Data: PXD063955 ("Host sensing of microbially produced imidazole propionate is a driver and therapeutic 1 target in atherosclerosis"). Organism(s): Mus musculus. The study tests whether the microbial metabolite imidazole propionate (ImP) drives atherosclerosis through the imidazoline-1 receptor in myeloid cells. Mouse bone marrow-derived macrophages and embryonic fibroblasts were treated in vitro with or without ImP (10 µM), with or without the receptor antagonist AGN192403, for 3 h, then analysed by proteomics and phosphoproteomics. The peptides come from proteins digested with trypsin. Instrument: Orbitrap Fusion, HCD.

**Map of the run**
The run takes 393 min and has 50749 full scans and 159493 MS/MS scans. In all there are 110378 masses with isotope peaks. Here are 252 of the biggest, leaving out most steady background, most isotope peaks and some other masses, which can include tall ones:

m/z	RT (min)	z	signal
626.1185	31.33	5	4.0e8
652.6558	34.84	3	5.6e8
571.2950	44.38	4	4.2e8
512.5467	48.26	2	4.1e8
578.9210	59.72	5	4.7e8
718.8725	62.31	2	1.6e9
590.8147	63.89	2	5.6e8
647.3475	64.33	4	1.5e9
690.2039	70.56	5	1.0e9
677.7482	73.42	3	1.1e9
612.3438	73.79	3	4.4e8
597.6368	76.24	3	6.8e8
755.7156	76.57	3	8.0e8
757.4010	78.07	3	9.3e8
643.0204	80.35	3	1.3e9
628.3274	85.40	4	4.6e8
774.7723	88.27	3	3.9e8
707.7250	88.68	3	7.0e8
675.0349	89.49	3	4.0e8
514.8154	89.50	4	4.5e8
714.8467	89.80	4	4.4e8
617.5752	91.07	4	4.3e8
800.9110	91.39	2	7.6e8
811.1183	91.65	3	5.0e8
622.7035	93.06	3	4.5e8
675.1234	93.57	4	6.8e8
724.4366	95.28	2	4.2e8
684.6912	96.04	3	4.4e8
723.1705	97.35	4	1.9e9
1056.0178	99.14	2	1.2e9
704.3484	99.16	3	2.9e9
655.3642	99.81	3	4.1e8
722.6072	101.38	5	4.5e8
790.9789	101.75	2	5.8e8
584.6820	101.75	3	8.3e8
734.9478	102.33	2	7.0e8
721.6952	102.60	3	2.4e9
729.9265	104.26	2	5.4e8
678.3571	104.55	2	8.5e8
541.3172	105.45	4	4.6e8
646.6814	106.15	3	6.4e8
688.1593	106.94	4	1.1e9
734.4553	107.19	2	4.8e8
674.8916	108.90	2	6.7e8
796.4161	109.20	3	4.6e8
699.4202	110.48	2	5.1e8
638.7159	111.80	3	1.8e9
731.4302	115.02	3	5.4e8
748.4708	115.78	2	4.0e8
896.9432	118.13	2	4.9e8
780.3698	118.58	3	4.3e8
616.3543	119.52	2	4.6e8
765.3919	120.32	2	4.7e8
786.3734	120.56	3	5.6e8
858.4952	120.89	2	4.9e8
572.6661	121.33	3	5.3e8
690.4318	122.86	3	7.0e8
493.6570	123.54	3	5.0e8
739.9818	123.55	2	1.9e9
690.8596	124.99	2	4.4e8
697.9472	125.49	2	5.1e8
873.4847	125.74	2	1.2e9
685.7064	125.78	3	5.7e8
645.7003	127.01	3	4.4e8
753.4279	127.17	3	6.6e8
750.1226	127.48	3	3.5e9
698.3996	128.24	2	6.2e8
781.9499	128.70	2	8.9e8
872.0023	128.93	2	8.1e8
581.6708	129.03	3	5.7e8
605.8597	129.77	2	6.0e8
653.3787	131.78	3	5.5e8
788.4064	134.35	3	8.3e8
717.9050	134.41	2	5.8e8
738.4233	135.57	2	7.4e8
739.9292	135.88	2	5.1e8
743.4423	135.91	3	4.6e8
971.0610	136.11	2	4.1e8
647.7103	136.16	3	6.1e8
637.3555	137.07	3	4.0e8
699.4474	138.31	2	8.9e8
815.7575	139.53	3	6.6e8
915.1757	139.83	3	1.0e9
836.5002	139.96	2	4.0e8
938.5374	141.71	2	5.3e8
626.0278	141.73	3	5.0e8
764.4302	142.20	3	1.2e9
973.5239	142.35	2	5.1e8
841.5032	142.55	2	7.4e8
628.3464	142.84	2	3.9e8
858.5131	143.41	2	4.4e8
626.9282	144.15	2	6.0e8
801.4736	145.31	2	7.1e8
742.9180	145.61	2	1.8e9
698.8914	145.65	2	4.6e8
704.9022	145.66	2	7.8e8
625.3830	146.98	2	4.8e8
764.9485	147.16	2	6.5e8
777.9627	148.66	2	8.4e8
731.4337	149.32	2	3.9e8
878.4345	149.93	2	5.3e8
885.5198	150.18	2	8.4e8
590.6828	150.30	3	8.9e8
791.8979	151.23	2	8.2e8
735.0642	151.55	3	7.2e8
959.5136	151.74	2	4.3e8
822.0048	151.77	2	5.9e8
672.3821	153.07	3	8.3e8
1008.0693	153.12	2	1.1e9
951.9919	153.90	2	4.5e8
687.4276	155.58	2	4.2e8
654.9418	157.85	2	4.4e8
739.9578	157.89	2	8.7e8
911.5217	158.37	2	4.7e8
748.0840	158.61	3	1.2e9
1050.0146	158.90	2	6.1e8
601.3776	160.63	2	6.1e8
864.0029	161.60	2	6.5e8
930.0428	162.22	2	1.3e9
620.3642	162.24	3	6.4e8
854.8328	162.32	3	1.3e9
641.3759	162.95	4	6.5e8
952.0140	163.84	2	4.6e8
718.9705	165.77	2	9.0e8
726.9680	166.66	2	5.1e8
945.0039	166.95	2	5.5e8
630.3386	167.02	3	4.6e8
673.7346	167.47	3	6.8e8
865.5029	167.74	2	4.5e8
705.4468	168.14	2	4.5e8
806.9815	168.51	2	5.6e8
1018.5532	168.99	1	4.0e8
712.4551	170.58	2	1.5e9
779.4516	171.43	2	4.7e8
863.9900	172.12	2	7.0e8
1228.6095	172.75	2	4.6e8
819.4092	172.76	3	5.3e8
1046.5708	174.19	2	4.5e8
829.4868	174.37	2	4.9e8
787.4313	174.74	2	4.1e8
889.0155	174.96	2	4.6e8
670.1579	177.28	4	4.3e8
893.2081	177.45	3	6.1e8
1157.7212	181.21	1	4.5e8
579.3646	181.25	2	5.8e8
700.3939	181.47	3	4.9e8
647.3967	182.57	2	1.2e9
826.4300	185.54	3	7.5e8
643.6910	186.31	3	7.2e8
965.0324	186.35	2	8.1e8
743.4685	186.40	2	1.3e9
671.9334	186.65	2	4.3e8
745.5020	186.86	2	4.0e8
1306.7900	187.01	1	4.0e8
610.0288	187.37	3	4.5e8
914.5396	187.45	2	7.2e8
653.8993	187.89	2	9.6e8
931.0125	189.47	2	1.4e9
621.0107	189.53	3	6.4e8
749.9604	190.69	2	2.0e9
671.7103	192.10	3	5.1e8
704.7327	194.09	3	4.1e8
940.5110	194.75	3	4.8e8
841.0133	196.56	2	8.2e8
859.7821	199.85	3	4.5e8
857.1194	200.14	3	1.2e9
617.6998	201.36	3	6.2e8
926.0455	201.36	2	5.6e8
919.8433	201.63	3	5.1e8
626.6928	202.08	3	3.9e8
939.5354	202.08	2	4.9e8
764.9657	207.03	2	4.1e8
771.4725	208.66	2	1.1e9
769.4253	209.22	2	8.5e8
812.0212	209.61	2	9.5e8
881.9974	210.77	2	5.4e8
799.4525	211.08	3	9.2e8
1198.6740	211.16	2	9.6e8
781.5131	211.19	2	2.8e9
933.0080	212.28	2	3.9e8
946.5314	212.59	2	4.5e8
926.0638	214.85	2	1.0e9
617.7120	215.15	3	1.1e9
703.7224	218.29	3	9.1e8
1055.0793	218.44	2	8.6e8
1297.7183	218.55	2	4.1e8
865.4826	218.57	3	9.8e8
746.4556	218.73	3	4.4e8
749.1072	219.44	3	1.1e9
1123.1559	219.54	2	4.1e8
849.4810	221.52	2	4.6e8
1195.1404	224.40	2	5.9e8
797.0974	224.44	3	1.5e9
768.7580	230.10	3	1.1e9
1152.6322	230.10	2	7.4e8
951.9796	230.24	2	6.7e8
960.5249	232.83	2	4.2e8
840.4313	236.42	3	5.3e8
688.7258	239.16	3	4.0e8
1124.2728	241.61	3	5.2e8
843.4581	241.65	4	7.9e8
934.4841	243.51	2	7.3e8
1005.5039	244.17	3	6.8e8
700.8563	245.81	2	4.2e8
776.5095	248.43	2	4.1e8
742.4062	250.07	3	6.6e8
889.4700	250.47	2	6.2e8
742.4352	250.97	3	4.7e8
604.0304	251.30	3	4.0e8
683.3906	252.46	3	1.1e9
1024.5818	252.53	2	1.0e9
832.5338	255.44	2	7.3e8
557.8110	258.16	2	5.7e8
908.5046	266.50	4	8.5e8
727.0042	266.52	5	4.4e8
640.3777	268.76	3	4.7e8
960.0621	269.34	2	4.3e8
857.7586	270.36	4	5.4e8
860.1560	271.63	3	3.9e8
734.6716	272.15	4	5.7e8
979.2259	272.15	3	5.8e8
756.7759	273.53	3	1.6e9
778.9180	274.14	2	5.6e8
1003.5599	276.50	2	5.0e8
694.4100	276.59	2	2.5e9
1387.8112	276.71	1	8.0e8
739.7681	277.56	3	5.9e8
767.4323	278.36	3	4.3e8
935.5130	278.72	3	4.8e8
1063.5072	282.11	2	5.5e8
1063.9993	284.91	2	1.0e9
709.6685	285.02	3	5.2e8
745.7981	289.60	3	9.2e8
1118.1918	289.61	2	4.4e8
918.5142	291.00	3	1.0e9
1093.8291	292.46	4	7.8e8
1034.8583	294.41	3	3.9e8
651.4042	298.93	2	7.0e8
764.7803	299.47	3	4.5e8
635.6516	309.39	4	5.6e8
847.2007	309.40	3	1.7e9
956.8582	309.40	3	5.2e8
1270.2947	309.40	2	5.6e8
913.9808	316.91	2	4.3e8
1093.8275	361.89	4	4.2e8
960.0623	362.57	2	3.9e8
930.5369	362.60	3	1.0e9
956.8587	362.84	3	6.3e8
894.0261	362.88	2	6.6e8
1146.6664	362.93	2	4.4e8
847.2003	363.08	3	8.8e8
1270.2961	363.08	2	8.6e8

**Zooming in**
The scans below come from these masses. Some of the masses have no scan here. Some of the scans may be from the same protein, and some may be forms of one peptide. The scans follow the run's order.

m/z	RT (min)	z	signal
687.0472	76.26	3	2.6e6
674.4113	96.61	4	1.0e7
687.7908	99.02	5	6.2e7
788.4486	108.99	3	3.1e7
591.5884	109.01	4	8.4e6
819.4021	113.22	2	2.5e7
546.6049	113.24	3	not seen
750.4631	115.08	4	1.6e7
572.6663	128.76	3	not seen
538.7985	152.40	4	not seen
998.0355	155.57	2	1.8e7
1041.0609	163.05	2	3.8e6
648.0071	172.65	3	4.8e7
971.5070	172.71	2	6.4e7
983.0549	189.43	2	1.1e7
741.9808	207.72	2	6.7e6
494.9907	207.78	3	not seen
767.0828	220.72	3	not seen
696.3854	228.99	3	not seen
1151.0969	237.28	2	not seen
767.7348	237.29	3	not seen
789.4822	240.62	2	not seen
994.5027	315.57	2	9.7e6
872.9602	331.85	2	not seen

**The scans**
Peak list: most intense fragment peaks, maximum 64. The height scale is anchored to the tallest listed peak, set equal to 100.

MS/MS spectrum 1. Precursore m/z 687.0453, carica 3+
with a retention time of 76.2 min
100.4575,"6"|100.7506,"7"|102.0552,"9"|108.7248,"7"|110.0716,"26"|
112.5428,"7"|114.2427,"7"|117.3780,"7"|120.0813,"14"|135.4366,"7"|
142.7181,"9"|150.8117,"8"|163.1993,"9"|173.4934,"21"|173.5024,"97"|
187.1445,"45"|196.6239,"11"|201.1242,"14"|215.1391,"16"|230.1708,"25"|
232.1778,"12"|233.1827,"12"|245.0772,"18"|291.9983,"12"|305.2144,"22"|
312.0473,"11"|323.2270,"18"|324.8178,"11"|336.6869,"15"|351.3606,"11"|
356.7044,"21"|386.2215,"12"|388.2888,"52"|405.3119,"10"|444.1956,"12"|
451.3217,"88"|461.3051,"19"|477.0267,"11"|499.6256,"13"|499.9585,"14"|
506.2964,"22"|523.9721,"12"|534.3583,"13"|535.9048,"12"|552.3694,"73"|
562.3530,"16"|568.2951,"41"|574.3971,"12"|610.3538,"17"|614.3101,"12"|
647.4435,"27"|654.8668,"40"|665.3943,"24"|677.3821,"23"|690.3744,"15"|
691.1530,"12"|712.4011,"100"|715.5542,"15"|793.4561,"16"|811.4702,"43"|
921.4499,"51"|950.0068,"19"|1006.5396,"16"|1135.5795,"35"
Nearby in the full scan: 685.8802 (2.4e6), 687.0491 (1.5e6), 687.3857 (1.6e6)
Top candidate: TLK[TMTpro]EDEDIVC[Carbamidomethyl]TK[TMTpro]
Estimated confidence: very high
Protein: Proliferation marker protein Ki-67 (Mki67, E9PVX6)
Fragment annotation: 102.0552: imm. E, 187.1445: a2+, 215.1391: b2+, 305.2144: cleaved tag, 356.7044: y3++, 451.3217: y1+, 534.3583: y2-H2O+, 552.3694: y2+, 568.2951: b7++, 647.4435: b3+, 677.3821: int K[TMTpro]ED, 712.4011: y3+, 793.4561: y4-H2O+, 811.4702: y4+, 1135.5795: b7+

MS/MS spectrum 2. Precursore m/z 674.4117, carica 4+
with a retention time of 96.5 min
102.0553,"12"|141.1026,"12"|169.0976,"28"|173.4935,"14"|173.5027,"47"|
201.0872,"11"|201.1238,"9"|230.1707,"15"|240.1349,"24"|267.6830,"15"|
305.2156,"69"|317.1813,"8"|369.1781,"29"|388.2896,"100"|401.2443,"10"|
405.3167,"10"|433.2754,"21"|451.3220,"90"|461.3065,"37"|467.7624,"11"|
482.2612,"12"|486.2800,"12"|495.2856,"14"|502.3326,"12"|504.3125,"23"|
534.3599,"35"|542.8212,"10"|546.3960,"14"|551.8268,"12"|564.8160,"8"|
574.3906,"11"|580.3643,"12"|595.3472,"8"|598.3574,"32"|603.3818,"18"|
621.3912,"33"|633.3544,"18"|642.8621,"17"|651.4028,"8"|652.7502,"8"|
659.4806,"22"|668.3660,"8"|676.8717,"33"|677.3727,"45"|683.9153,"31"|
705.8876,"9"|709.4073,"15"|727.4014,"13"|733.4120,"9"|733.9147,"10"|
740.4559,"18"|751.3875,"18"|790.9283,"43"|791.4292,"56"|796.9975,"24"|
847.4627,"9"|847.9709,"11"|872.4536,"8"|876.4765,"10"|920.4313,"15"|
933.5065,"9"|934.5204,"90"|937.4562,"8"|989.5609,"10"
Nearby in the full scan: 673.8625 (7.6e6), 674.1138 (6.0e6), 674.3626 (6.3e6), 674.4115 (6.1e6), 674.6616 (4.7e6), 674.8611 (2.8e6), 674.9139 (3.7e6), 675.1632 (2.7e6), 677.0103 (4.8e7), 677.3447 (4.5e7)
Top candidate: TSK[TMTpro]PAAEILIK[TMTpro]PQEEK[TMTpro]
Estimated confidence: very high
Protein: Proliferation marker protein Ki-67 (Mki67, E9PVX6)
Fragment annotation: 102.0553: imm. E, 240.1349: int PAA, 305.2156: cleaved tag, 369.1781: int PAAE, 451.3220: y1+, 467.7624: y5++, 482.2612: int PAAEI, 486.2800: b7-H2O++, 495.2856: b7++, 542.8212: b8-H2O++, 551.8268: b8++, 580.3643: y2+, 595.3472: int PAAEIL, 603.3818: b3-H2O+, 621.3912: b3+, 659.4806: int LIK[TMTpro], 683.9153: y6++, 709.4073: y3+, 740.4559: y7++, 796.9975: y8++, 934.5204: y5+, 989.5609: b7+

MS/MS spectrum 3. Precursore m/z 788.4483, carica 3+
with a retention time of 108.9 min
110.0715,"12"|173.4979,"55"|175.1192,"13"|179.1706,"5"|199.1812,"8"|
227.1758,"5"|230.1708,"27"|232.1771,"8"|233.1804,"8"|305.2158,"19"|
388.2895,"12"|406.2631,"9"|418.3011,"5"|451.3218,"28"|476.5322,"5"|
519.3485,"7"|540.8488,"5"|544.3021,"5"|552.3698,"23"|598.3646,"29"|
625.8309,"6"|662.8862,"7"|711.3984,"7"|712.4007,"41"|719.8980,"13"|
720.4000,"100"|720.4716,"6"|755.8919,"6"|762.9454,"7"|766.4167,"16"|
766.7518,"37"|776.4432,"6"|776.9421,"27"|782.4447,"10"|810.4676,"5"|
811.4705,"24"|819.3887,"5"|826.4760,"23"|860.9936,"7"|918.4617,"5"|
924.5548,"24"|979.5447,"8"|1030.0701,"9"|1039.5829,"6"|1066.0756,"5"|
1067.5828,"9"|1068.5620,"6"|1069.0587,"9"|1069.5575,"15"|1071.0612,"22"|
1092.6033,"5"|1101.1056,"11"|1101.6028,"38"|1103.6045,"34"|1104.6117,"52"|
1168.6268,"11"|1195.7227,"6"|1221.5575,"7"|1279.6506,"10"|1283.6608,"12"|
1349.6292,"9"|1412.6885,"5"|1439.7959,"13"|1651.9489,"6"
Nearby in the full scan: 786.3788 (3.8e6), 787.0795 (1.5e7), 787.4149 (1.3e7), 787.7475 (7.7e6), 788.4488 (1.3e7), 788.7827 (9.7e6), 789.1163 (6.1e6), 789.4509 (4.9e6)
Compared with scan 1, this peptide measures about 304.21 Da heavier. Recurring here: scan 1's y1+, y2+, y3+ and y4+. Moved by the same mass, divided by the ion's charge: that scan's b2+ to 519.3485, b7+ to 1439.7959, b7++ to 720.4000.
Top candidate: [TMTpro]-TLK[TMTpro]EDEDIVC[Carbamidomethyl]TK[TMTpro]
Estimated confidence: very high
Protein: Proliferation marker protein Ki-67 (Mki67, E9PVX6)
Fragment annotation: 305.2158: cleaved tag, 406.2631: b1+, 451.3218: y1+, 519.3485: b2+, 540.8488: b4++, 552.3698: y2+, 598.3646: b5++, 662.8862: b6++, 711.3984: b7-H2O++, 712.4007: y3+, 720.4000: b7++, 776.9421: b8++, 782.4447: p-H2O+++, 811.4705: y4+, 826.4760: b9++, 924.5548: y5+, 979.5447: y11++, 1039.5829: y6+, 1168.6268: y7+, 1195.7227: b5+, 1283.6608: y8+, 1412.6885: y9+, 1439.7959: b7+, 1651.9489: b9+

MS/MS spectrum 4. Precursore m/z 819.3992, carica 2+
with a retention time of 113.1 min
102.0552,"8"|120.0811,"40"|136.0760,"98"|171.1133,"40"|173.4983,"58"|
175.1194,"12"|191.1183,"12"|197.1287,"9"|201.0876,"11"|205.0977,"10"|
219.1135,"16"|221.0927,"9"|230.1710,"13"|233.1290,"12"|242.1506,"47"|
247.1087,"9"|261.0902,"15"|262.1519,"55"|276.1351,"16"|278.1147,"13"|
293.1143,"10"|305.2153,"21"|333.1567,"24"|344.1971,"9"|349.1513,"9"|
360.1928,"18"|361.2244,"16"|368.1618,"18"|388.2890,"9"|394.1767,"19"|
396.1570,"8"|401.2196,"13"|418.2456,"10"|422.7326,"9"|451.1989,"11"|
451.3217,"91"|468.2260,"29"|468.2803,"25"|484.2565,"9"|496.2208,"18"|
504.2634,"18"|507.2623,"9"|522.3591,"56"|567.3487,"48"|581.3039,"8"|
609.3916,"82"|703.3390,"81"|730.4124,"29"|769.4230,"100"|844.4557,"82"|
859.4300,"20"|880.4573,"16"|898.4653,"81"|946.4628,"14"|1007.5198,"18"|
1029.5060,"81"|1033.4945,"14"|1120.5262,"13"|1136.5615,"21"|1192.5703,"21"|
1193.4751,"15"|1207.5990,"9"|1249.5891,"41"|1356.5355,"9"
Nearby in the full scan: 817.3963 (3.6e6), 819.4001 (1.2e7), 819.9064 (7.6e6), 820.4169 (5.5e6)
Top candidate: IGAFGYMEC[Carbamidomethyl]SAK[TMTpro]
Estimated confidence: very high
Protein: Transforming protein RhoA (Rhoa, Q9QUI0)
Fragment annotation: 102.0552: imm. E, 120.0811: imm. F, 136.0760: imm. Y, 171.1133: b2+, 191.1183: int AF-CO, 205.0977: int FG, 219.1135: int AF, 221.0927: int GY, 242.1506: b3+, 261.0902: int ME, 276.1351: int GAF, 305.2153: cleaved tag, 333.1567: int GAFG, 368.1618: int FGY, 451.3217: y1+, 522.3591: y2+, 609.3916: y3+, 769.4230: y4+, 880.4573: y5-H2O+, 898.4653: y5+, 1029.5060: y6+, 1192.5703: y7+, 1249.5891: y8+

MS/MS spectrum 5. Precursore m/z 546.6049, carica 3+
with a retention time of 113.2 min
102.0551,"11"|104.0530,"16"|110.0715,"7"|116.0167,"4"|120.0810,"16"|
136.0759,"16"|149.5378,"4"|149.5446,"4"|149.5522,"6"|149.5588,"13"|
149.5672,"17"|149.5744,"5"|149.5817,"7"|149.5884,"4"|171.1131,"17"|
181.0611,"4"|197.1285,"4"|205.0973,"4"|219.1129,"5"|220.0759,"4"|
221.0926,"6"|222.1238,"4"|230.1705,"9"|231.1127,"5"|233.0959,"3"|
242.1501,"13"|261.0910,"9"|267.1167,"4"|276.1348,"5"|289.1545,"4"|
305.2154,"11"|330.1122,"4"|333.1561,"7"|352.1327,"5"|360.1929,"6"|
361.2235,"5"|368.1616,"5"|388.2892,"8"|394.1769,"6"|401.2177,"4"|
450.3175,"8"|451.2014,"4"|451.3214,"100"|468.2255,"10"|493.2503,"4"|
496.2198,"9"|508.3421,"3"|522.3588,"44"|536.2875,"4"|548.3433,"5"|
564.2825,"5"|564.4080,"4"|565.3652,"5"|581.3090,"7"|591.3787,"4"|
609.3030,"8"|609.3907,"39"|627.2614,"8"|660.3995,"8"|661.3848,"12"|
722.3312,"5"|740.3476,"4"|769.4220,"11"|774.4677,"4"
Same neutral mass as scan 4, in a different charge state and at about the same time. The peaks in common include that scan's b2+, b3+, y1+, y2+, y3+ and y4+.
Top candidate: IGAFGYMEC[Carbamidomethyl]SAK[TMTpro]
Estimated confidence: very high
Protein: Transforming protein RhoA (Rhoa, Q9QUI0)
Fragment annotation: 102.0551: imm. E, 104.0530: imm. M, 120.0810: imm. F, 136.0759: imm. Y, 171.1131: b2+, 205.0973: int FG, 219.1129: int AF, 221.0926: int GY, 233.0959: int ME-CO, 242.1501: b3+, 261.0910: int ME, 276.1348: int GAF, 305.2154: cleaved tag, 333.1561: int GAFG, 352.1327: int GYM, 368.1616: int FGY, 451.3214: y1+, 522.3588: y2+, 581.3090: a6+, 591.3787: y3-H2O+, 609.3030: b6+, 609.3907: y3+, 722.3312: b7-H2O+, 740.3476: b7+, 769.4220: y4+

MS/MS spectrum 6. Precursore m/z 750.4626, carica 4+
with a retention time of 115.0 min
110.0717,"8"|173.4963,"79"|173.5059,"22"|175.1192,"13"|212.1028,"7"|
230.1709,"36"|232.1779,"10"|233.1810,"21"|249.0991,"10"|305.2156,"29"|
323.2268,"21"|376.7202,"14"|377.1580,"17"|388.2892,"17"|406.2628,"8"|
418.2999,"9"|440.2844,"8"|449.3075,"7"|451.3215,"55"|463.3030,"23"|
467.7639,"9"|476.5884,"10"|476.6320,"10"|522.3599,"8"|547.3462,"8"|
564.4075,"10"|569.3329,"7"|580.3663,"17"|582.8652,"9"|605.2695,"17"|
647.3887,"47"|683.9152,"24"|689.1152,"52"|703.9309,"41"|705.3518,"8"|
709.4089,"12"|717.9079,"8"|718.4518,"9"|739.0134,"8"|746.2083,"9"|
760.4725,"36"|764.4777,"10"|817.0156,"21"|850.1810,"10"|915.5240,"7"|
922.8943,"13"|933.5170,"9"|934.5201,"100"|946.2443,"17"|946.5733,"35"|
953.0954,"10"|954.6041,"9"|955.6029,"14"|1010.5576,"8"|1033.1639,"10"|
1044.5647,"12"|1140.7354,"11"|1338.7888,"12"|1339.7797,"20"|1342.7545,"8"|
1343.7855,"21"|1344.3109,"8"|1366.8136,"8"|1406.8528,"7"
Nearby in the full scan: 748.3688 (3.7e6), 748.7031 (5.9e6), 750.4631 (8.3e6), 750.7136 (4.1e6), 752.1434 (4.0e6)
Relative to scan 2, this peptide measures about 304.20 Da heavier. The peaks in common include that scan's y1+, y2+, y3+, y5+, y5++ and y6++. Shifted by that mass, divided by the ion's charge: that scan's b7++ to 647.3887, b8++ to 703.9309.
Top candidate: [TMTpro]-TSK[TMTpro]PAAEILIK[TMTpro]PQEEK[TMTpro]
Estimated confidence: very high
Protein: Proliferation marker protein Ki-67 (Mki67, E9PVX6)
Fragment annotation: 305.2156: cleaved tag, 406.2628: b1+, 451.3215: y1+, 463.3030: b3++, 467.7639: y5++, 547.3462: b5++, 580.3663: y2+, 582.8652: b6++, 647.3887: b7++, 683.9152: y6++, 689.1152: b11+++, 703.9309: b8++, 709.4089: y3+, 746.2083: p-NH3++++, 760.4725: b9++, 817.0156: b10++, 850.1810: b15+++, 934.5201: y5+, 1033.1639: b11++, 1366.8136: y6+, 1406.8528: b8+

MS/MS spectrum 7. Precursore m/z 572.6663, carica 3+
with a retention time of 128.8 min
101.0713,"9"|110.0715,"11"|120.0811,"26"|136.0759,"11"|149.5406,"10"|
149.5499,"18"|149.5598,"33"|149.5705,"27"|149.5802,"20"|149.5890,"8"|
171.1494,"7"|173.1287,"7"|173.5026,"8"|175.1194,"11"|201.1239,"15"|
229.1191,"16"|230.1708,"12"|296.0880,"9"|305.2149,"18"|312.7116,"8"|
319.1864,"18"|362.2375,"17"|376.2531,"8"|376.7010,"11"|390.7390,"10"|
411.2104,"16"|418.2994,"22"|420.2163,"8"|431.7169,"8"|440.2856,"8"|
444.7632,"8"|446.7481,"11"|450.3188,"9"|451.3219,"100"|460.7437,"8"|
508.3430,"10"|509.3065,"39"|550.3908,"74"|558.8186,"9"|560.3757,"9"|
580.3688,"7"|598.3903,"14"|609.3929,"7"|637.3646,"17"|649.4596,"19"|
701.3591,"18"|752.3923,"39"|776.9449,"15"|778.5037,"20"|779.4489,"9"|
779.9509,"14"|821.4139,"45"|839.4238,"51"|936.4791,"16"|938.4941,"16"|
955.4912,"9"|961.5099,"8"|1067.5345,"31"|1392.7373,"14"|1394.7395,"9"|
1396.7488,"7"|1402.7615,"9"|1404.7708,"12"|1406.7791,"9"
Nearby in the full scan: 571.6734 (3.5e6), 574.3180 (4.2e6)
Top candidate: [TMTpro]-GFQDSVEVVK[TMTpro]
Estimated confidence: very high
Protein: Keratinocyte-associated transmembrane protein 2 (Kct2, Q8K201) (or a close relative)
Fragment annotation: 101.0713: imm. Q, 120.0811: imm. F, 201.1239: int VE-CO, 229.1191: int VE, 305.2149: cleaved tag, 362.2375: b1+, 451.3219: y1+, 509.3065: b2+, 550.3908: y2+, 637.3646: b3+, 649.4596: y3+, 752.3923: b4+, 778.5037: y4+, 821.4139: b5-H2O+, 839.4238: b5+, 938.4941: b6+, 1067.5345: b7+

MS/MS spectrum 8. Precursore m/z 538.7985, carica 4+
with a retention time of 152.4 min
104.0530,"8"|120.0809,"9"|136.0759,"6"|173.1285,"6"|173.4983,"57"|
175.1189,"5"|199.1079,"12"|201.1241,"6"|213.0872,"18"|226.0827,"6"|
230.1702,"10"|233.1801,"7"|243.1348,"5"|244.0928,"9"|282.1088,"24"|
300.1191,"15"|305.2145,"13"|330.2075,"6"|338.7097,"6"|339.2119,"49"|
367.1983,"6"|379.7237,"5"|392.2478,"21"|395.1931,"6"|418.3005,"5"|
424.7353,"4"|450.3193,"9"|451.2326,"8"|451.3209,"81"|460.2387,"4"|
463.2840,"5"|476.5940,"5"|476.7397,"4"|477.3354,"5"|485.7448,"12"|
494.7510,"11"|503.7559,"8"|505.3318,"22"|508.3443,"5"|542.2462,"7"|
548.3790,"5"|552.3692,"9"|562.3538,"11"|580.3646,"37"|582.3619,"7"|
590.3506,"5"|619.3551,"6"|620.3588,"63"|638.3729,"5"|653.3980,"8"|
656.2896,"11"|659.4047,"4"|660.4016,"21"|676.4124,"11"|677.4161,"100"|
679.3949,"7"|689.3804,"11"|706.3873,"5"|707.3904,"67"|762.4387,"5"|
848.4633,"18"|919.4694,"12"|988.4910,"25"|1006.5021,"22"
Top candidate: [TMTpro]-SIDSPDSLENIPEK[TMTpro]
Estimated confidence: very high
Protein: Transforming protein RhoA (Rhoa, Q9QUI0) (or a close relative)
Fragment annotation: 173.1285: int SL-CO, 201.1241: int SL, 213.0872: int PD, 226.0827: int EN-H2O, 243.1348: int LE, 244.0928: int EN, 282.1088: int DSP-H2O, 300.1191: int DSP, 305.2145: cleaved tag, 330.2075: y3-H2O++, 339.2119: y3++, 392.2478: b1+, 451.3209: y1+, 477.3354: a2+, 505.3318: b2+, 542.2462: int PDSLE, 562.3538: y2-H2O+, 580.3646: y2+, 620.3588: b3+, 656.2896: int PDSLEN, 659.4047: y3-H2O+, 677.4161: y3+, 679.3949: a4+, 689.3804: b4-H2O+, 707.3904: b4+, 919.4694: b6+, 988.4910: b7-H2O+, 1006.5021: b7+

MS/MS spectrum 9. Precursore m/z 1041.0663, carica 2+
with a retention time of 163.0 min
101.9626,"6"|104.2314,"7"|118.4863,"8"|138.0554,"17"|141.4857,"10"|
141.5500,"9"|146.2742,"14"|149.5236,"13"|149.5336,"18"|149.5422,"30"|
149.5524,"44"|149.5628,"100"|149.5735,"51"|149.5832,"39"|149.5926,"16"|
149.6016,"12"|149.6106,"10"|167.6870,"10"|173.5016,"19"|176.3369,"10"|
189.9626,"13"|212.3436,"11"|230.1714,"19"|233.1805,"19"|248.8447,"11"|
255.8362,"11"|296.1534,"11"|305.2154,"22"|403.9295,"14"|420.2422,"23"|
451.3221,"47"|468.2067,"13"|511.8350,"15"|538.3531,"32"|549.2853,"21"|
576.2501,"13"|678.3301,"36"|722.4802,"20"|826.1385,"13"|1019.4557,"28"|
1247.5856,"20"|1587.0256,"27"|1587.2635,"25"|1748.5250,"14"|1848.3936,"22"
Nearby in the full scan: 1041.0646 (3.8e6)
Top candidate: [TMTpro]-DEEPEDINIAISK[TMTpro]
Estimated confidence: very high
Protein: Keratinocyte-associated transmembrane protein 2 (Kct2, Q8K201) (or a close relative)
Fragment annotation: 305.2154: cleaved tag, 420.2422: b1+, 451.3221: y1+, 538.3531: y2+, 549.2853: b2+, 678.3301: b3+, 722.4802: y4+, 1019.4557: b6+

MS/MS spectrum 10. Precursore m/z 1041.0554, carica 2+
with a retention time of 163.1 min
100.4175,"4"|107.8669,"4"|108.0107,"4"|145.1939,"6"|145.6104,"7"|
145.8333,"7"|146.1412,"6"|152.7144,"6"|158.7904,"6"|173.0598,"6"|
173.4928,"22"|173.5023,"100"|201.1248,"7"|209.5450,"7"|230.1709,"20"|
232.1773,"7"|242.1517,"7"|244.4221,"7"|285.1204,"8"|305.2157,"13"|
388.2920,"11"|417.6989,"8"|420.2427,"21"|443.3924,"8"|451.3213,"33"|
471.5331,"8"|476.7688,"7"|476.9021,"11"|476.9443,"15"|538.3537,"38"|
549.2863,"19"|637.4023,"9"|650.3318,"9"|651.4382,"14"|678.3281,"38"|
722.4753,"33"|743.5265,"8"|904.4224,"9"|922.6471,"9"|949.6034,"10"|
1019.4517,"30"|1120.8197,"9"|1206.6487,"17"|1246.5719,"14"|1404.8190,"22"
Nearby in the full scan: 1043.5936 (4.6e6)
The same precursor as scan 9 and at about the same time. The peaks in common include scan 9's b1+, b2+, b3+, b6+, y1+, y2+ and y4+.
Top candidate: [TMTpro]-DEEPEDINIAISK[TMTpro]
Estimated confidence: high
Protein: Keratinocyte-associated transmembrane protein 2 (Kct2, Q8K201) (or a close relative)
Fragment annotation: 201.1248: int IS, 305.2157: cleaved tag, 420.2427: b1+, 451.3213: y1+, 538.3537: y2+, 549.2863: b2+, 650.3318: a3+, 651.4382: y3+, 678.3281: b3+, 722.4753: y4+, 904.4224: b5+, 949.6034: y6+, 1019.4517: b6+, 1246.5719: b8+

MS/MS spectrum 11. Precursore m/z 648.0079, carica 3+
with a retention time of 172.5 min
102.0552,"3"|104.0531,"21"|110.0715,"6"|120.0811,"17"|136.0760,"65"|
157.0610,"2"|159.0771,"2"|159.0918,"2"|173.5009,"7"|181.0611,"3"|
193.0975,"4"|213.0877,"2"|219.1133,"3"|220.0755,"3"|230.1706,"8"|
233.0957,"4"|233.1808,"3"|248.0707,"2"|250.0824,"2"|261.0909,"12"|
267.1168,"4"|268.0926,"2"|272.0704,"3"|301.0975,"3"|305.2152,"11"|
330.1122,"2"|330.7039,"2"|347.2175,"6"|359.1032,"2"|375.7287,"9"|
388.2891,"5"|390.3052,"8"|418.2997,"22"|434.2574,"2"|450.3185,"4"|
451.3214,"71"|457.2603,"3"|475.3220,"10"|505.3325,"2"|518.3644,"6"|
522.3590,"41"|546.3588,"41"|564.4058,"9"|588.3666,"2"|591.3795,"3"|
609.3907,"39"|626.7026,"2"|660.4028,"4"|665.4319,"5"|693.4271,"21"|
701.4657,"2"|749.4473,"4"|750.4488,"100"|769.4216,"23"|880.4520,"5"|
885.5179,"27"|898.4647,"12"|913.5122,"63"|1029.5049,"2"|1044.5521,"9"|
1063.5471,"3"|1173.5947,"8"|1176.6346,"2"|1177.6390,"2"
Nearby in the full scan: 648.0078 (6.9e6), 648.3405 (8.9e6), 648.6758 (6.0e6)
Against scan 5, the neutral mass is about 304.21 Da heavier. Recurring here: scan 5's y1+, y2+, y3+ and y4+. Moved by the same mass: scan 5's b2+ to 475.3220, b3+ to 546.3588, b6+ to 913.5122, b7+ to 1044.5521.
Top candidate: [TMTpro]-IGAFGYMEC[Carbamidomethyl]SAK[TMTpro]
Estimated confidence: very high
Protein: Transforming protein RhoA (Rhoa, Q9QUI0)
Fragment annotation: 102.0552: imm. E, 104.0531: imm. M, 120.0811: imm. F, 136.0760: imm. Y, 159.0771: int SA, 219.1133: int AF, 220.0755: int C[Carbamidomethyl]S-CO, 233.0957: int ME-CO, 248.0707: int C[Carbamidomethyl]S, 261.0909: int ME, 305.2152: cleaved tag, 390.3052: a1+, 418.2997: b1+, 451.3214: y1+, 475.3220: b2+, 505.3325: y2-NH3+, 518.3644: a3+, 522.3590: y2+, 546.3588: b3+, 591.3795: y3-H2O+, 609.3907: y3+, 665.4319: a4+, 693.4271: b4+, 750.4488: b5+, 769.4216: y4+, 880.4520: y5-H2O+, 885.5179: a6+, 898.4647: y5+, 913.5122: b6+, 1029.5049: y6+, 1044.5521: b7+, 1173.5947: b8+

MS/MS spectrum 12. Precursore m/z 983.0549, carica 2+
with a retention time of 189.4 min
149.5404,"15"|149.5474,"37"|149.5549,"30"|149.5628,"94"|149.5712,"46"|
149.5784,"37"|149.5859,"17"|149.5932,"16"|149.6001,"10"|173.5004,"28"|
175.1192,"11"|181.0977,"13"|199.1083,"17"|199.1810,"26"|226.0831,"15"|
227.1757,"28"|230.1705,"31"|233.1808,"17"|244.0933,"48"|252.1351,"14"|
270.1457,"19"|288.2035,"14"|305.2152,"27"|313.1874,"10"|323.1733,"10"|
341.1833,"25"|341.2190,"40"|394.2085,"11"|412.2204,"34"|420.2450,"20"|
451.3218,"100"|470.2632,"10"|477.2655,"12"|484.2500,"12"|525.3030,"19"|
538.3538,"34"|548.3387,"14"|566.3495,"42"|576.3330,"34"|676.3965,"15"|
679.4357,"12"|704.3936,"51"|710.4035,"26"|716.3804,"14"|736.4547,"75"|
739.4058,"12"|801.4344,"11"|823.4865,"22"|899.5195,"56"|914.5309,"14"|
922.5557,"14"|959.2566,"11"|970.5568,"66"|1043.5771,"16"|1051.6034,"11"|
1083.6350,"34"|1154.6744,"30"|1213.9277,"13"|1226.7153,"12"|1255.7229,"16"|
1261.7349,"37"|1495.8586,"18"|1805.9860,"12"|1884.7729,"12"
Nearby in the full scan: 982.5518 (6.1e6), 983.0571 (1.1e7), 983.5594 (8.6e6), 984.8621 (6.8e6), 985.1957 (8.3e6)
Top candidate: [TMTpro]-DGVQPLEVLGDSK[TMTpro]
Estimated confidence: high
Protein: Proliferation marker protein Ki-67 (Mki67, E9PVX6)
Fragment annotation: 305.2152: cleaved tag, 420.2450: b1+, 451.3218: y1+, 477.2655: b2+, 538.3538: y2+, 548.3387: a3+, 576.3330: b3+, 676.3965: a4+, 704.3936: b4+, 710.4035: y4+, 823.4865: y5+, 914.5309: b6+, 922.5557: y6+, 1043.5771: b7+, 1051.6034: y7+, 1255.7229: b9+, 1261.7349: y9+

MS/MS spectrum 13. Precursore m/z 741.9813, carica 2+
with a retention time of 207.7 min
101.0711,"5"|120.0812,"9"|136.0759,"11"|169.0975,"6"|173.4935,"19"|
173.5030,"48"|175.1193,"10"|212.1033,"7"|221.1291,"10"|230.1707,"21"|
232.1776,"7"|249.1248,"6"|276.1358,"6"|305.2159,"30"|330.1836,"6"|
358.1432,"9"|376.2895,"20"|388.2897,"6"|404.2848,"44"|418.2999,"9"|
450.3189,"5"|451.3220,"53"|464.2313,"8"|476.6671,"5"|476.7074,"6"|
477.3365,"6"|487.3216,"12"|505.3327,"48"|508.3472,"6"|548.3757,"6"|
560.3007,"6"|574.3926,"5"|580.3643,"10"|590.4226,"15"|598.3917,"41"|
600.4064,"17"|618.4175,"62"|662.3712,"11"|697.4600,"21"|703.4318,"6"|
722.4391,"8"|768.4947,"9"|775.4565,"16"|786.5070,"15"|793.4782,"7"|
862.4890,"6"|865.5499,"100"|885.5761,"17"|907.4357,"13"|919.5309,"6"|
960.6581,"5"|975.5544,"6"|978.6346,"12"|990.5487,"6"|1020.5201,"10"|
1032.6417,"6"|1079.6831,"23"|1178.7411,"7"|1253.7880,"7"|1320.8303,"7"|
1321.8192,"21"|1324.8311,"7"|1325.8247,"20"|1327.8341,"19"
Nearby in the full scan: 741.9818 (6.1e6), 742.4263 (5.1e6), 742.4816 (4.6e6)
Top candidate: [TMTpro]-VTIPFGIK[TMTpro]
Estimated confidence: high
Protein: Tip-associated protein (Nxf3, Q4ZGD9)
Fragment annotation: 120.0812: imm. F, 305.2159: cleaved tag, 376.2895: a1+, 404.2848: b1+, 451.3220: y1+, 477.3365: a2+, 487.3216: b2-H2O+, 505.3327: b2+, 590.4226: a3+, 600.4064: b3-H2O+, 618.4175: b3+, 697.4600: b4-H2O+, 768.4947: y4+, 865.5499: y5+, 978.6346: y6+, 1032.6417: b7+, 1079.6831: y7+

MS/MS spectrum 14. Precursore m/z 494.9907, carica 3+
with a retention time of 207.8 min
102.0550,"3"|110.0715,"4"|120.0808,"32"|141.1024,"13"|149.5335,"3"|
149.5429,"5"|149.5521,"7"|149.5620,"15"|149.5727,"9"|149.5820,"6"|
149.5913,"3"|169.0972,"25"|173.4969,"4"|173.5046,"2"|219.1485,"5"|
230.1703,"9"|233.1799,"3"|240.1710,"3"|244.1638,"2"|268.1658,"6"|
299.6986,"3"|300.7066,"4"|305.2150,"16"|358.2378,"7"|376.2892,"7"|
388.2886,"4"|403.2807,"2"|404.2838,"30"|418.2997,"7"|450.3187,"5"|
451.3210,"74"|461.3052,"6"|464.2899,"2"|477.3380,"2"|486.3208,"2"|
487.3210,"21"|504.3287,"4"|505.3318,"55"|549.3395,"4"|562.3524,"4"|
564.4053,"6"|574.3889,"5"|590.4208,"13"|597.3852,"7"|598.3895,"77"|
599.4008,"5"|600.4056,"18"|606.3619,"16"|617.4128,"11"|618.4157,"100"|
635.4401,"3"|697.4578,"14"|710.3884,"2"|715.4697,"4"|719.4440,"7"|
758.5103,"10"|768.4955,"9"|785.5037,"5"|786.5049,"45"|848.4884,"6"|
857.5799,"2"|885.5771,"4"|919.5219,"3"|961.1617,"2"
Same neutral mass as scan 13, at another charge and at about the same time. Shared peaks include that scan's b1+, b2+, b3+, y1+ and y4+.
Top candidate: [TMTpro]-VTIPFGIK[TMTpro]
Estimated confidence: very high
Protein: Tip-associated protein (Nxf3, Q4ZGD9)
Fragment annotation: 120.0808: imm. F, 305.2150: cleaved tag, 376.2892: a1+, 404.2838: b1+, 451.3210: y1+, 477.3380: a2+, 487.3210: b2-H2O+, 505.3318: b2+, 564.4053: y2+, 590.4208: a3+, 600.4056: b3-H2O+, 618.4157: b3+, 697.4578: b4-H2O+, 715.4697: b4+, 768.4955: y4+
Looks chimeric with: [TMTpro]-LMGLEALK[TMTpro]/3 at m/z 494.98, with 549.3395: b2+, 606.3619: b3+, 635.4401: y3+, 719.4440: b4+, 848.4884: b5+, 919.5219: b6+

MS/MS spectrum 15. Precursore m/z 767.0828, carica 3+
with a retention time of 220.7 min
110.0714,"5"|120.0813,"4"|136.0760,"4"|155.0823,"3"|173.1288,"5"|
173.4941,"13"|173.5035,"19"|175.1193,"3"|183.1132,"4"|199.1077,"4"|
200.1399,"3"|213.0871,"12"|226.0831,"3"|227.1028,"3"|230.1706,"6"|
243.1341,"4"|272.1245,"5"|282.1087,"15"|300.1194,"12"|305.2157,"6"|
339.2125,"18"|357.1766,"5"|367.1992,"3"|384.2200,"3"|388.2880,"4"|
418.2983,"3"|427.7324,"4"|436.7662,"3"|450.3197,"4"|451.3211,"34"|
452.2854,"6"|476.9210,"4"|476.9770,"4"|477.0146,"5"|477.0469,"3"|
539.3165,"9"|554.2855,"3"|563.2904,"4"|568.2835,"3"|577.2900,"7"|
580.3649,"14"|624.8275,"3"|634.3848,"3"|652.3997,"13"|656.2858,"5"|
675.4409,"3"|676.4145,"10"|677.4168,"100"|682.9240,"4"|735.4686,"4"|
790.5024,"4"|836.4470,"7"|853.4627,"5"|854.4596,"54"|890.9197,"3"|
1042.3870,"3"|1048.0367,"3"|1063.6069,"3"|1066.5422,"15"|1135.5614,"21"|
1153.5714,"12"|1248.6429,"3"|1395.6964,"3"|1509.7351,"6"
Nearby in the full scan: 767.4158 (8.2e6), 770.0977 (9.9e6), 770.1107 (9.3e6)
Relative to scan 8, this peptide measures about 147.06 Da heavier. The peaks in common include that scan's y1+, y2+, y3+ and y3++. Shifted by that mass: scan 8's b1+ to 539.3165 (b2+ here), b2+ to 652.3997 (b3+ here), b4+ to 854.4596 (b5+ here), b6+ to 1066.5422 (b7+ here), b7+ to 1153.5714 (b8+ here).
Top candidate: [TMTpro]-FSIDSPDSLENIPEK[TMTpro]
Estimated confidence: very high
Protein: Transforming protein RhoA (Rhoa, Q9QUI0) (or a close relative)
Fragment annotation: 120.0813: imm. F, 199.1077: int PE-CO, 213.0871: int PD, 227.1028: int PE, 243.1341: int LE, 282.1087: int DSP-H2O, 300.1194: int DSP, 305.2157: cleaved tag, 339.2125: y3++, 357.1766: int LEN, 451.3211: y1+, 452.2854: b1+, 539.3165: b2+, 580.3649: y2+, 634.3848: b3-H2O+, 652.3997: b3+, 656.2858: int PDSLEN, 677.4168: y3+, 790.5024: y4+, 836.4470: b5-H2O+, 854.4596: b5+, 1066.5422: b7+, 1135.5614: b8-H2O+, 1153.5714: b8+, 1248.6429: b9-H2O+, 1395.6964: b10+, 1509.7351: b11+

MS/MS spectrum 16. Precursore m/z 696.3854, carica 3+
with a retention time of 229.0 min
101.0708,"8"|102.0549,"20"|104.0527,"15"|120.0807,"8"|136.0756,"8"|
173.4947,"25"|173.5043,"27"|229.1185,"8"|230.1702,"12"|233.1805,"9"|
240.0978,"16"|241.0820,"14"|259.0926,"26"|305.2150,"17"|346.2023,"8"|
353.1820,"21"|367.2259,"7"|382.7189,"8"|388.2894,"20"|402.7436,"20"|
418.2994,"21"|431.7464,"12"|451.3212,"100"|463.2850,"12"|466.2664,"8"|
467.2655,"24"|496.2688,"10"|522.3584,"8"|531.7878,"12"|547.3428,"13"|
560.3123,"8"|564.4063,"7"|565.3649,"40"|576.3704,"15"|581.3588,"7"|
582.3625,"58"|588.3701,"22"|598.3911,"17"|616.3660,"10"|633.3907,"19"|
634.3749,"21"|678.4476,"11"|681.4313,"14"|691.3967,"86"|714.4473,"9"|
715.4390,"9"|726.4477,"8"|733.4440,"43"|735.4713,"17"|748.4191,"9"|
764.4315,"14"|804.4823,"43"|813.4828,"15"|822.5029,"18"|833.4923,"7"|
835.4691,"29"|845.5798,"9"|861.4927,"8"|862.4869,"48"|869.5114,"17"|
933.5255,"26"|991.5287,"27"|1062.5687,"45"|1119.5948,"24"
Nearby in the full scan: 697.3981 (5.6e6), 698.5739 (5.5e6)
Top candidate: [TMTpro]-LESVEEQVSTVMK[TMTpro]
Estimated confidence: high
Protein: Proliferation marker protein Ki-67 (Mki67, E9PVX6)
Fragment annotation: 101.0708: imm. Q, 102.0549: imm. E, 104.0527: imm. M, 305.2150: cleaved tag, 418.2994: b1+, 451.3212: y1+, 547.3428: b2+, 582.3625: y2+, 616.3660: b3-H2O+, 634.3749: b3+, 681.4313: y3+, 715.4390: b4-H2O+, 733.4440: b4+, 862.4869: b5+, 869.5114: y5+, 991.5287: b6+, 1119.5948: b7+

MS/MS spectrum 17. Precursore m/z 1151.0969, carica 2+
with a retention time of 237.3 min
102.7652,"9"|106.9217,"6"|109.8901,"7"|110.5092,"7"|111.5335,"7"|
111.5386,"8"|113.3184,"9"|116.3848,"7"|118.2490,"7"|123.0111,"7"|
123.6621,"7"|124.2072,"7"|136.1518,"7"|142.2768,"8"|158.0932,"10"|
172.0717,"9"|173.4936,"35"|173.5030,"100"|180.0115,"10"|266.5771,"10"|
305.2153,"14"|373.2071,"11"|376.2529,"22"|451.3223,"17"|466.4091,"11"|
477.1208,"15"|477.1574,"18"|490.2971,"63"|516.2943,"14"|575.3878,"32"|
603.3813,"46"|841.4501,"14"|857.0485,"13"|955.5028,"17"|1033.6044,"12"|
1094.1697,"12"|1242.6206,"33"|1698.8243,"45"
Top candidate: [TMTpro]-ANIPIMDTGENPEVPFPR
Estimated confidence: high
Protein: V-type proton ATPase 116 kDa subunit a 1 (Atp6v0a1, Q9Z1G4)
Fragment annotation: 158.0932: y1-NH3+, 305.2153: cleaved tag, 376.2529: b1+, 490.2971: b2+, 516.2943: y4+, 575.3878: a3+, 603.3813: b3+, 955.5028: y8+, 1242.6206: y11+, 1698.8243: y15+

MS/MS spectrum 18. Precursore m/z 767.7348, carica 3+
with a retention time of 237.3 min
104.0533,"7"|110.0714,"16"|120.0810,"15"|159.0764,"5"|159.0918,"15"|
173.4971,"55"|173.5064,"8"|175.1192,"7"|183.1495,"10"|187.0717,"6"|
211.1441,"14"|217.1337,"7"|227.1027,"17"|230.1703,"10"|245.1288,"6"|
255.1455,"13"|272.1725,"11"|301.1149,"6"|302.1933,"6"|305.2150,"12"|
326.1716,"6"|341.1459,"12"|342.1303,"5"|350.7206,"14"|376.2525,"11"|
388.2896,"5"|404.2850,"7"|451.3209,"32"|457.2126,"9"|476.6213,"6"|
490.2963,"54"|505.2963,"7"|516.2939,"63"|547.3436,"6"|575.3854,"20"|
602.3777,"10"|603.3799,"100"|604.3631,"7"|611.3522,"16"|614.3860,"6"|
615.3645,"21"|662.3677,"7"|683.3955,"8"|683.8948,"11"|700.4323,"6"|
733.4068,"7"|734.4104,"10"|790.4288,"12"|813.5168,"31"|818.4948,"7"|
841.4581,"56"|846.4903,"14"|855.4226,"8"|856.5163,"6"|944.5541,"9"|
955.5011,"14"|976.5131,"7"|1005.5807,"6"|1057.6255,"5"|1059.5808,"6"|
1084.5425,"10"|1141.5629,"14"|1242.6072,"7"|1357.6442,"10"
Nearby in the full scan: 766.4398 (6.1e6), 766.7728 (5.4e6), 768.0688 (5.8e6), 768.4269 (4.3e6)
Same neutral mass as scan 17, at another charge and at about the same time. Shared peaks include that scan's b1+, b2+, b3+, y4+, y8+ and y11+.
Top candidate: [TMTpro]-ANIPIMDTGENPEVPFPR
Estimated confidence: very high
Protein: V-type proton ATPase 116 kDa subunit a 1 (Atp6v0a1, Q9Z1G4)
Fragment annotation: 104.0533: imm. M, 120.0810: imm. F, 159.0764: int TG, 175.1192: y1+, 183.1495: int IP-CO, 187.0717: int GE, 211.1441: int IP, 217.1337: int PF-CO, 227.1027: int PE, 245.1288: int PF, 255.1455: y2-NH3+, 272.1725: y2+, 301.1149: int GEN, 305.2150: cleaved tag, 326.1716: int PEV, 341.1459: int ENP, 376.2525: b1+, 457.2126: int PIMD, 490.2963: b2+, 516.2939: y4+, 575.3854: a3+, 603.3799: b3+, 615.3645: y5+, 700.4323: b4+, 813.5168: b5+, 841.4581: y7+, 944.5541: b6+, 955.5011: y8+, 1059.5808: b7+, 1084.5425: y9+, 1141.5629: y10+, 1242.6072: y11+, 1357.6442: y12+
Looks chimeric with: [TMTpro]-EAVELPLTHFELYK[TMTpro]/3 at m/z 766.44, with 451.3209: y1+, 505.2963: b2+, 604.3631: b3+, 614.3860: y2+, 733.4068: b4+, 846.4903: b5+, 856.5163: y4+

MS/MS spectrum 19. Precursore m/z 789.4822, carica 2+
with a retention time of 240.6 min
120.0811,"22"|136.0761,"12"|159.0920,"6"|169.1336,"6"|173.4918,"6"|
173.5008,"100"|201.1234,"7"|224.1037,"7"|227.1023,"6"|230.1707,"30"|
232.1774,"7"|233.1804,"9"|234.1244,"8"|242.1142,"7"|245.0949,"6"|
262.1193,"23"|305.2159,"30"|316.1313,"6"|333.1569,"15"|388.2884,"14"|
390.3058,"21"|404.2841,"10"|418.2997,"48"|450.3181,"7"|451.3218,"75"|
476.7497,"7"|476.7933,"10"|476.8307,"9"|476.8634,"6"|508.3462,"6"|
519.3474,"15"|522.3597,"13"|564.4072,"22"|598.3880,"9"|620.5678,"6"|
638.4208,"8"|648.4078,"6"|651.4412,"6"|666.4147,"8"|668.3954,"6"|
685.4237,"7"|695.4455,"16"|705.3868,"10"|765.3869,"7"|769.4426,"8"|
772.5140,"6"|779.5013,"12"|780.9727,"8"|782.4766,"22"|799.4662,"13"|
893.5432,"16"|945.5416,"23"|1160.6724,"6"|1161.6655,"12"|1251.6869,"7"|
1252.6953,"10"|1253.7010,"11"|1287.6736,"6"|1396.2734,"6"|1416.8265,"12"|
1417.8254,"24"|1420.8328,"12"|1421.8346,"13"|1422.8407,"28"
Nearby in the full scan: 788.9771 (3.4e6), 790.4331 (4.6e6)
Top candidate: [TMTpro]-LTFLNSFK[TMTpro]
Estimated confidence: very high
Protein: V-type proton ATPase 116 kDa subunit a 1 (Atp6v0a1, Q9Z1G4) (or a close relative)
Fragment annotation: 120.0811: imm. F, 305.2159: cleaved tag, 390.3058: a1+, 418.2997: b1+, 451.3218: y1+, 519.3474: b2+, 598.3880: y2+, 638.4208: a3+, 648.4078: b3-H2O+, 666.4147: b3+, 668.3954: y3-NH3+, 685.4237: y3+, 779.5013: b4+, 780.9727: p-NH3++, 799.4662: y4+, 893.5432: b5+, 1160.6724: y7+

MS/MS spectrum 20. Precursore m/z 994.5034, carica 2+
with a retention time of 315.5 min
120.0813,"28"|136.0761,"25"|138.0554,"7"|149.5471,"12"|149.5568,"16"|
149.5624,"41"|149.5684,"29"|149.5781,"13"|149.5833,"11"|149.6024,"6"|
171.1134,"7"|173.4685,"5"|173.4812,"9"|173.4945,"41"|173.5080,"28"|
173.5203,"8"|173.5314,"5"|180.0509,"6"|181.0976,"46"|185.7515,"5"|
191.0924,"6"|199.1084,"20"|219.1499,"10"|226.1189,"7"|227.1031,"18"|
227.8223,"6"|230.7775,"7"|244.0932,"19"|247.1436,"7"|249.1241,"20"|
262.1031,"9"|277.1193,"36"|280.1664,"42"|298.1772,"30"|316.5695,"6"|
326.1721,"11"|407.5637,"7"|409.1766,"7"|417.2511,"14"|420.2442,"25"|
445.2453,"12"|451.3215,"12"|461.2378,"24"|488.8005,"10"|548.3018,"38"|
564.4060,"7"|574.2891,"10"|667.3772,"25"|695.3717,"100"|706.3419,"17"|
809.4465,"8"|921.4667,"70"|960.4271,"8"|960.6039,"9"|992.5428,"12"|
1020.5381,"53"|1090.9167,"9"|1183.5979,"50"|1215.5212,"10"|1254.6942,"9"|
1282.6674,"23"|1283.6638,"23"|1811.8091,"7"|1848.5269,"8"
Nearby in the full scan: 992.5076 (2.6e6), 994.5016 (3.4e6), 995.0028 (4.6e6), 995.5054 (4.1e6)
Top candidate: [TMTpro]-DQFPEVYVPTVFEN
Estimated confidence: very high
Protein: Transforming protein RhoA (Rhoa, Q9QUI0) (or a close relative)
Fragment annotation: 120.0813: imm. F, 136.0761: imm. Y, 171.1134: int PT-CO, 181.0976: int PT-H2O, 199.1084: int PT, 219.1499: int VF-CO, 227.1031: int PE, 244.0932: y2-H2O+, 247.1436: int VF, 249.1241: int FE-CO, 262.1031: y2+, 277.1193: int FE, 280.1664: int VPT-H2O, 298.1772: int VPT, 326.1721: int PEV, 409.1766: y3+, 420.2442: b1+, 445.2453: int PTVF, 461.2378: int YVPT, 548.3018: b2+, 574.2891: int PTVFE, 667.3772: a3+, 695.3717: b3+, 706.3419: y6+, 921.4667: b5+, 992.5428: a6+, 1020.5381: b6+, 1183.5979: b7+, 1282.6674: b8+, 1283.6638: b8+ M+1

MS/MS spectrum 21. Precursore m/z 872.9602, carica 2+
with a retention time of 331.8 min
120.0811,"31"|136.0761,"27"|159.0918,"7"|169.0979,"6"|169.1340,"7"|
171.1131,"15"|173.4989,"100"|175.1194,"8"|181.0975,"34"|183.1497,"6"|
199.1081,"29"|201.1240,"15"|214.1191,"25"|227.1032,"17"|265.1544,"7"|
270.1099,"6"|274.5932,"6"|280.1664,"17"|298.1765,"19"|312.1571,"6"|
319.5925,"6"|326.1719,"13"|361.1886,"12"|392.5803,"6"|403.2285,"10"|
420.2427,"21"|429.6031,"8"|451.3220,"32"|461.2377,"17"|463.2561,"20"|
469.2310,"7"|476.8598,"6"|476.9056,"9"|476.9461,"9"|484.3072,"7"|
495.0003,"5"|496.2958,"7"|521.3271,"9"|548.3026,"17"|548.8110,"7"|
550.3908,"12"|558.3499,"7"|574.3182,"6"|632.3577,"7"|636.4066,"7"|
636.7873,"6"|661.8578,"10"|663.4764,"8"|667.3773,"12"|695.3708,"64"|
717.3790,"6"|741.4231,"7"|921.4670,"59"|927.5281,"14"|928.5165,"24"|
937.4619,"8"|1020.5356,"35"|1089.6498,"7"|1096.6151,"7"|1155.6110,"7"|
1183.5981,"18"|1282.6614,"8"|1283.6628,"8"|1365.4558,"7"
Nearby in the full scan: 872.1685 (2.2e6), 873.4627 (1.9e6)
Against scan 20, the neutral mass is about 243.09 Da lighter. The peaks in common include that scan's b1+, b2+, b3+, b5+, b6+, b7+ and b8+. Shifted by that mass: scan 20's y6+ to 463.2561 (y4+ here).
Top candidate: [TMTpro]-DQFPEVYVPTVF
Estimated confidence: very high
Protein: Transforming protein RhoA (Rhoa, Q9QUI0) (or a close relative)
Fragment annotation: 120.0811: imm. F, 136.0761: imm. Y, 265.1544: y2+, 280.1664: int VPT-H2O, 298.1765: int VPT, 326.1719: int PEV, 420.2427: b1+, 461.2377: int YVPT, 463.2561: y4+, 548.3026: b2+, 667.3773: a3+, 695.3708: b3+, 921.4670: b5+, 1020.5356: b6+, 1155.6110: a7+, 1183.5981: b7+, 1282.6614: b8+, 1283.6628: b8+ M+1

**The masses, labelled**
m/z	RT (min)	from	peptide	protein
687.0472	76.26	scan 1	TLK[TMTpro]EDEDIVC[Carbamidomethyl]TK[TMTpro]	Mki67
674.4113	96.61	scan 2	TSK[TMTpro]PAAEILIK[TMTpro]PQEEK[TMTpro]	Mki67
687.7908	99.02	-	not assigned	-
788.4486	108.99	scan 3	[TMTpro]-TLK[TMTpro]EDEDIVC[Carbamidomethyl]TK[TMTpro]	Mki67
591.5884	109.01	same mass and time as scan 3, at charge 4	[TMTpro]-TLK[TMTpro]EDEDIVC[Carbamidomethyl]TK[TMTpro]	Mki67
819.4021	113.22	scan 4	IGAFGYMEC[Carbamidomethyl]SAK[TMTpro]	Rhoa
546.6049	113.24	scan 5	IGAFGYMEC[Carbamidomethyl]SAK[TMTpro]	Rhoa
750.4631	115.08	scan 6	[TMTpro]-TSK[TMTpro]PAAEILIK[TMTpro]PQEEK[TMTpro]	Mki67
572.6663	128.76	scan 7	[TMTpro]-GFQDSVEVVK[TMTpro]	Kct2 (or a close relative)
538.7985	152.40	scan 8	[TMTpro]-SIDSPDSLENIPEK[TMTpro]	Rhoa (or a close relative)
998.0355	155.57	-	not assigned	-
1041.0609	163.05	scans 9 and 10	[TMTpro]-DEEPEDINIAISK[TMTpro]	Kct2 (or a close relative)
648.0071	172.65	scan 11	[TMTpro]-IGAFGYMEC[Carbamidomethyl]SAK[TMTpro]	Rhoa
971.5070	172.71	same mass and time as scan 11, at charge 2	[TMTpro]-IGAFGYMEC[Carbamidomethyl]SAK[TMTpro]	Rhoa
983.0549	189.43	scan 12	[TMTpro]-DGVQPLEVLGDSK[TMTpro]	Mki67
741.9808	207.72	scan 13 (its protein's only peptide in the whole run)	[TMTpro]-VTIPFGIK[TMTpro]	Nxf3 (rests on one peptide)
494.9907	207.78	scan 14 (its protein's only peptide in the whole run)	[TMTpro]-VTIPFGIK[TMTpro]	Nxf3 (rests on one peptide)
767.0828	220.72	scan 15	[TMTpro]-FSIDSPDSLENIPEK[TMTpro]	Rhoa (or a close relative)
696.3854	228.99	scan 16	[TMTpro]-LESVEEQVSTVMK[TMTpro]	Mki67
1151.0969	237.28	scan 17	[TMTpro]-ANIPIMDTGENPEVPFPR	Atp6v0a1
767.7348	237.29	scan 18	[TMTpro]-ANIPIMDTGENPEVPFPR	Atp6v0a1
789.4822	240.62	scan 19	[TMTpro]-LTFLNSFK[TMTpro]	Atp6v0a1 (or a close relative)
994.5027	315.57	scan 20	[TMTpro]-DQFPEVYVPTVFEN	Rhoa (or a close relative)
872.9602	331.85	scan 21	[TMTpro]-DQFPEVYVPTVF	Rhoa (or a close relative)

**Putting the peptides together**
- Scans 1, 2, 3, 6, 12 and 16: 4 peptides of Proliferation marker protein Ki-67 (Mki67, E9PVX6). These scans cover residues 2853-2865, 2996-3008, 3107-3122 and 3160-3171 of its 3177 residues.
- Scans 4, 5, 8, 11, 15, 20 and 21: 5 peptides of Transforming protein RhoA (Rhoa, Q9QUI0). These scans cover residues 28-41, 84-98 and 151-162 of its 193 residues. 4 of the peptides could also come from a close relative.
- Scans 7, 9 and 10: 2 peptides of Keratinocyte-associated transmembrane protein 2 (Kct2, Q8K201). These scans cover residues 154-166 and 173-182 of its 259 residues.
- Scans 17, 18 and 19: 2 peptides of V-type proton ATPase 116 kDa subunit a 1 (Atp6v0a1, Q9Z1G4). These scans cover residues 75-92 and 537-544 of its 839 residues. 1 of the peptides could also come from a close relative.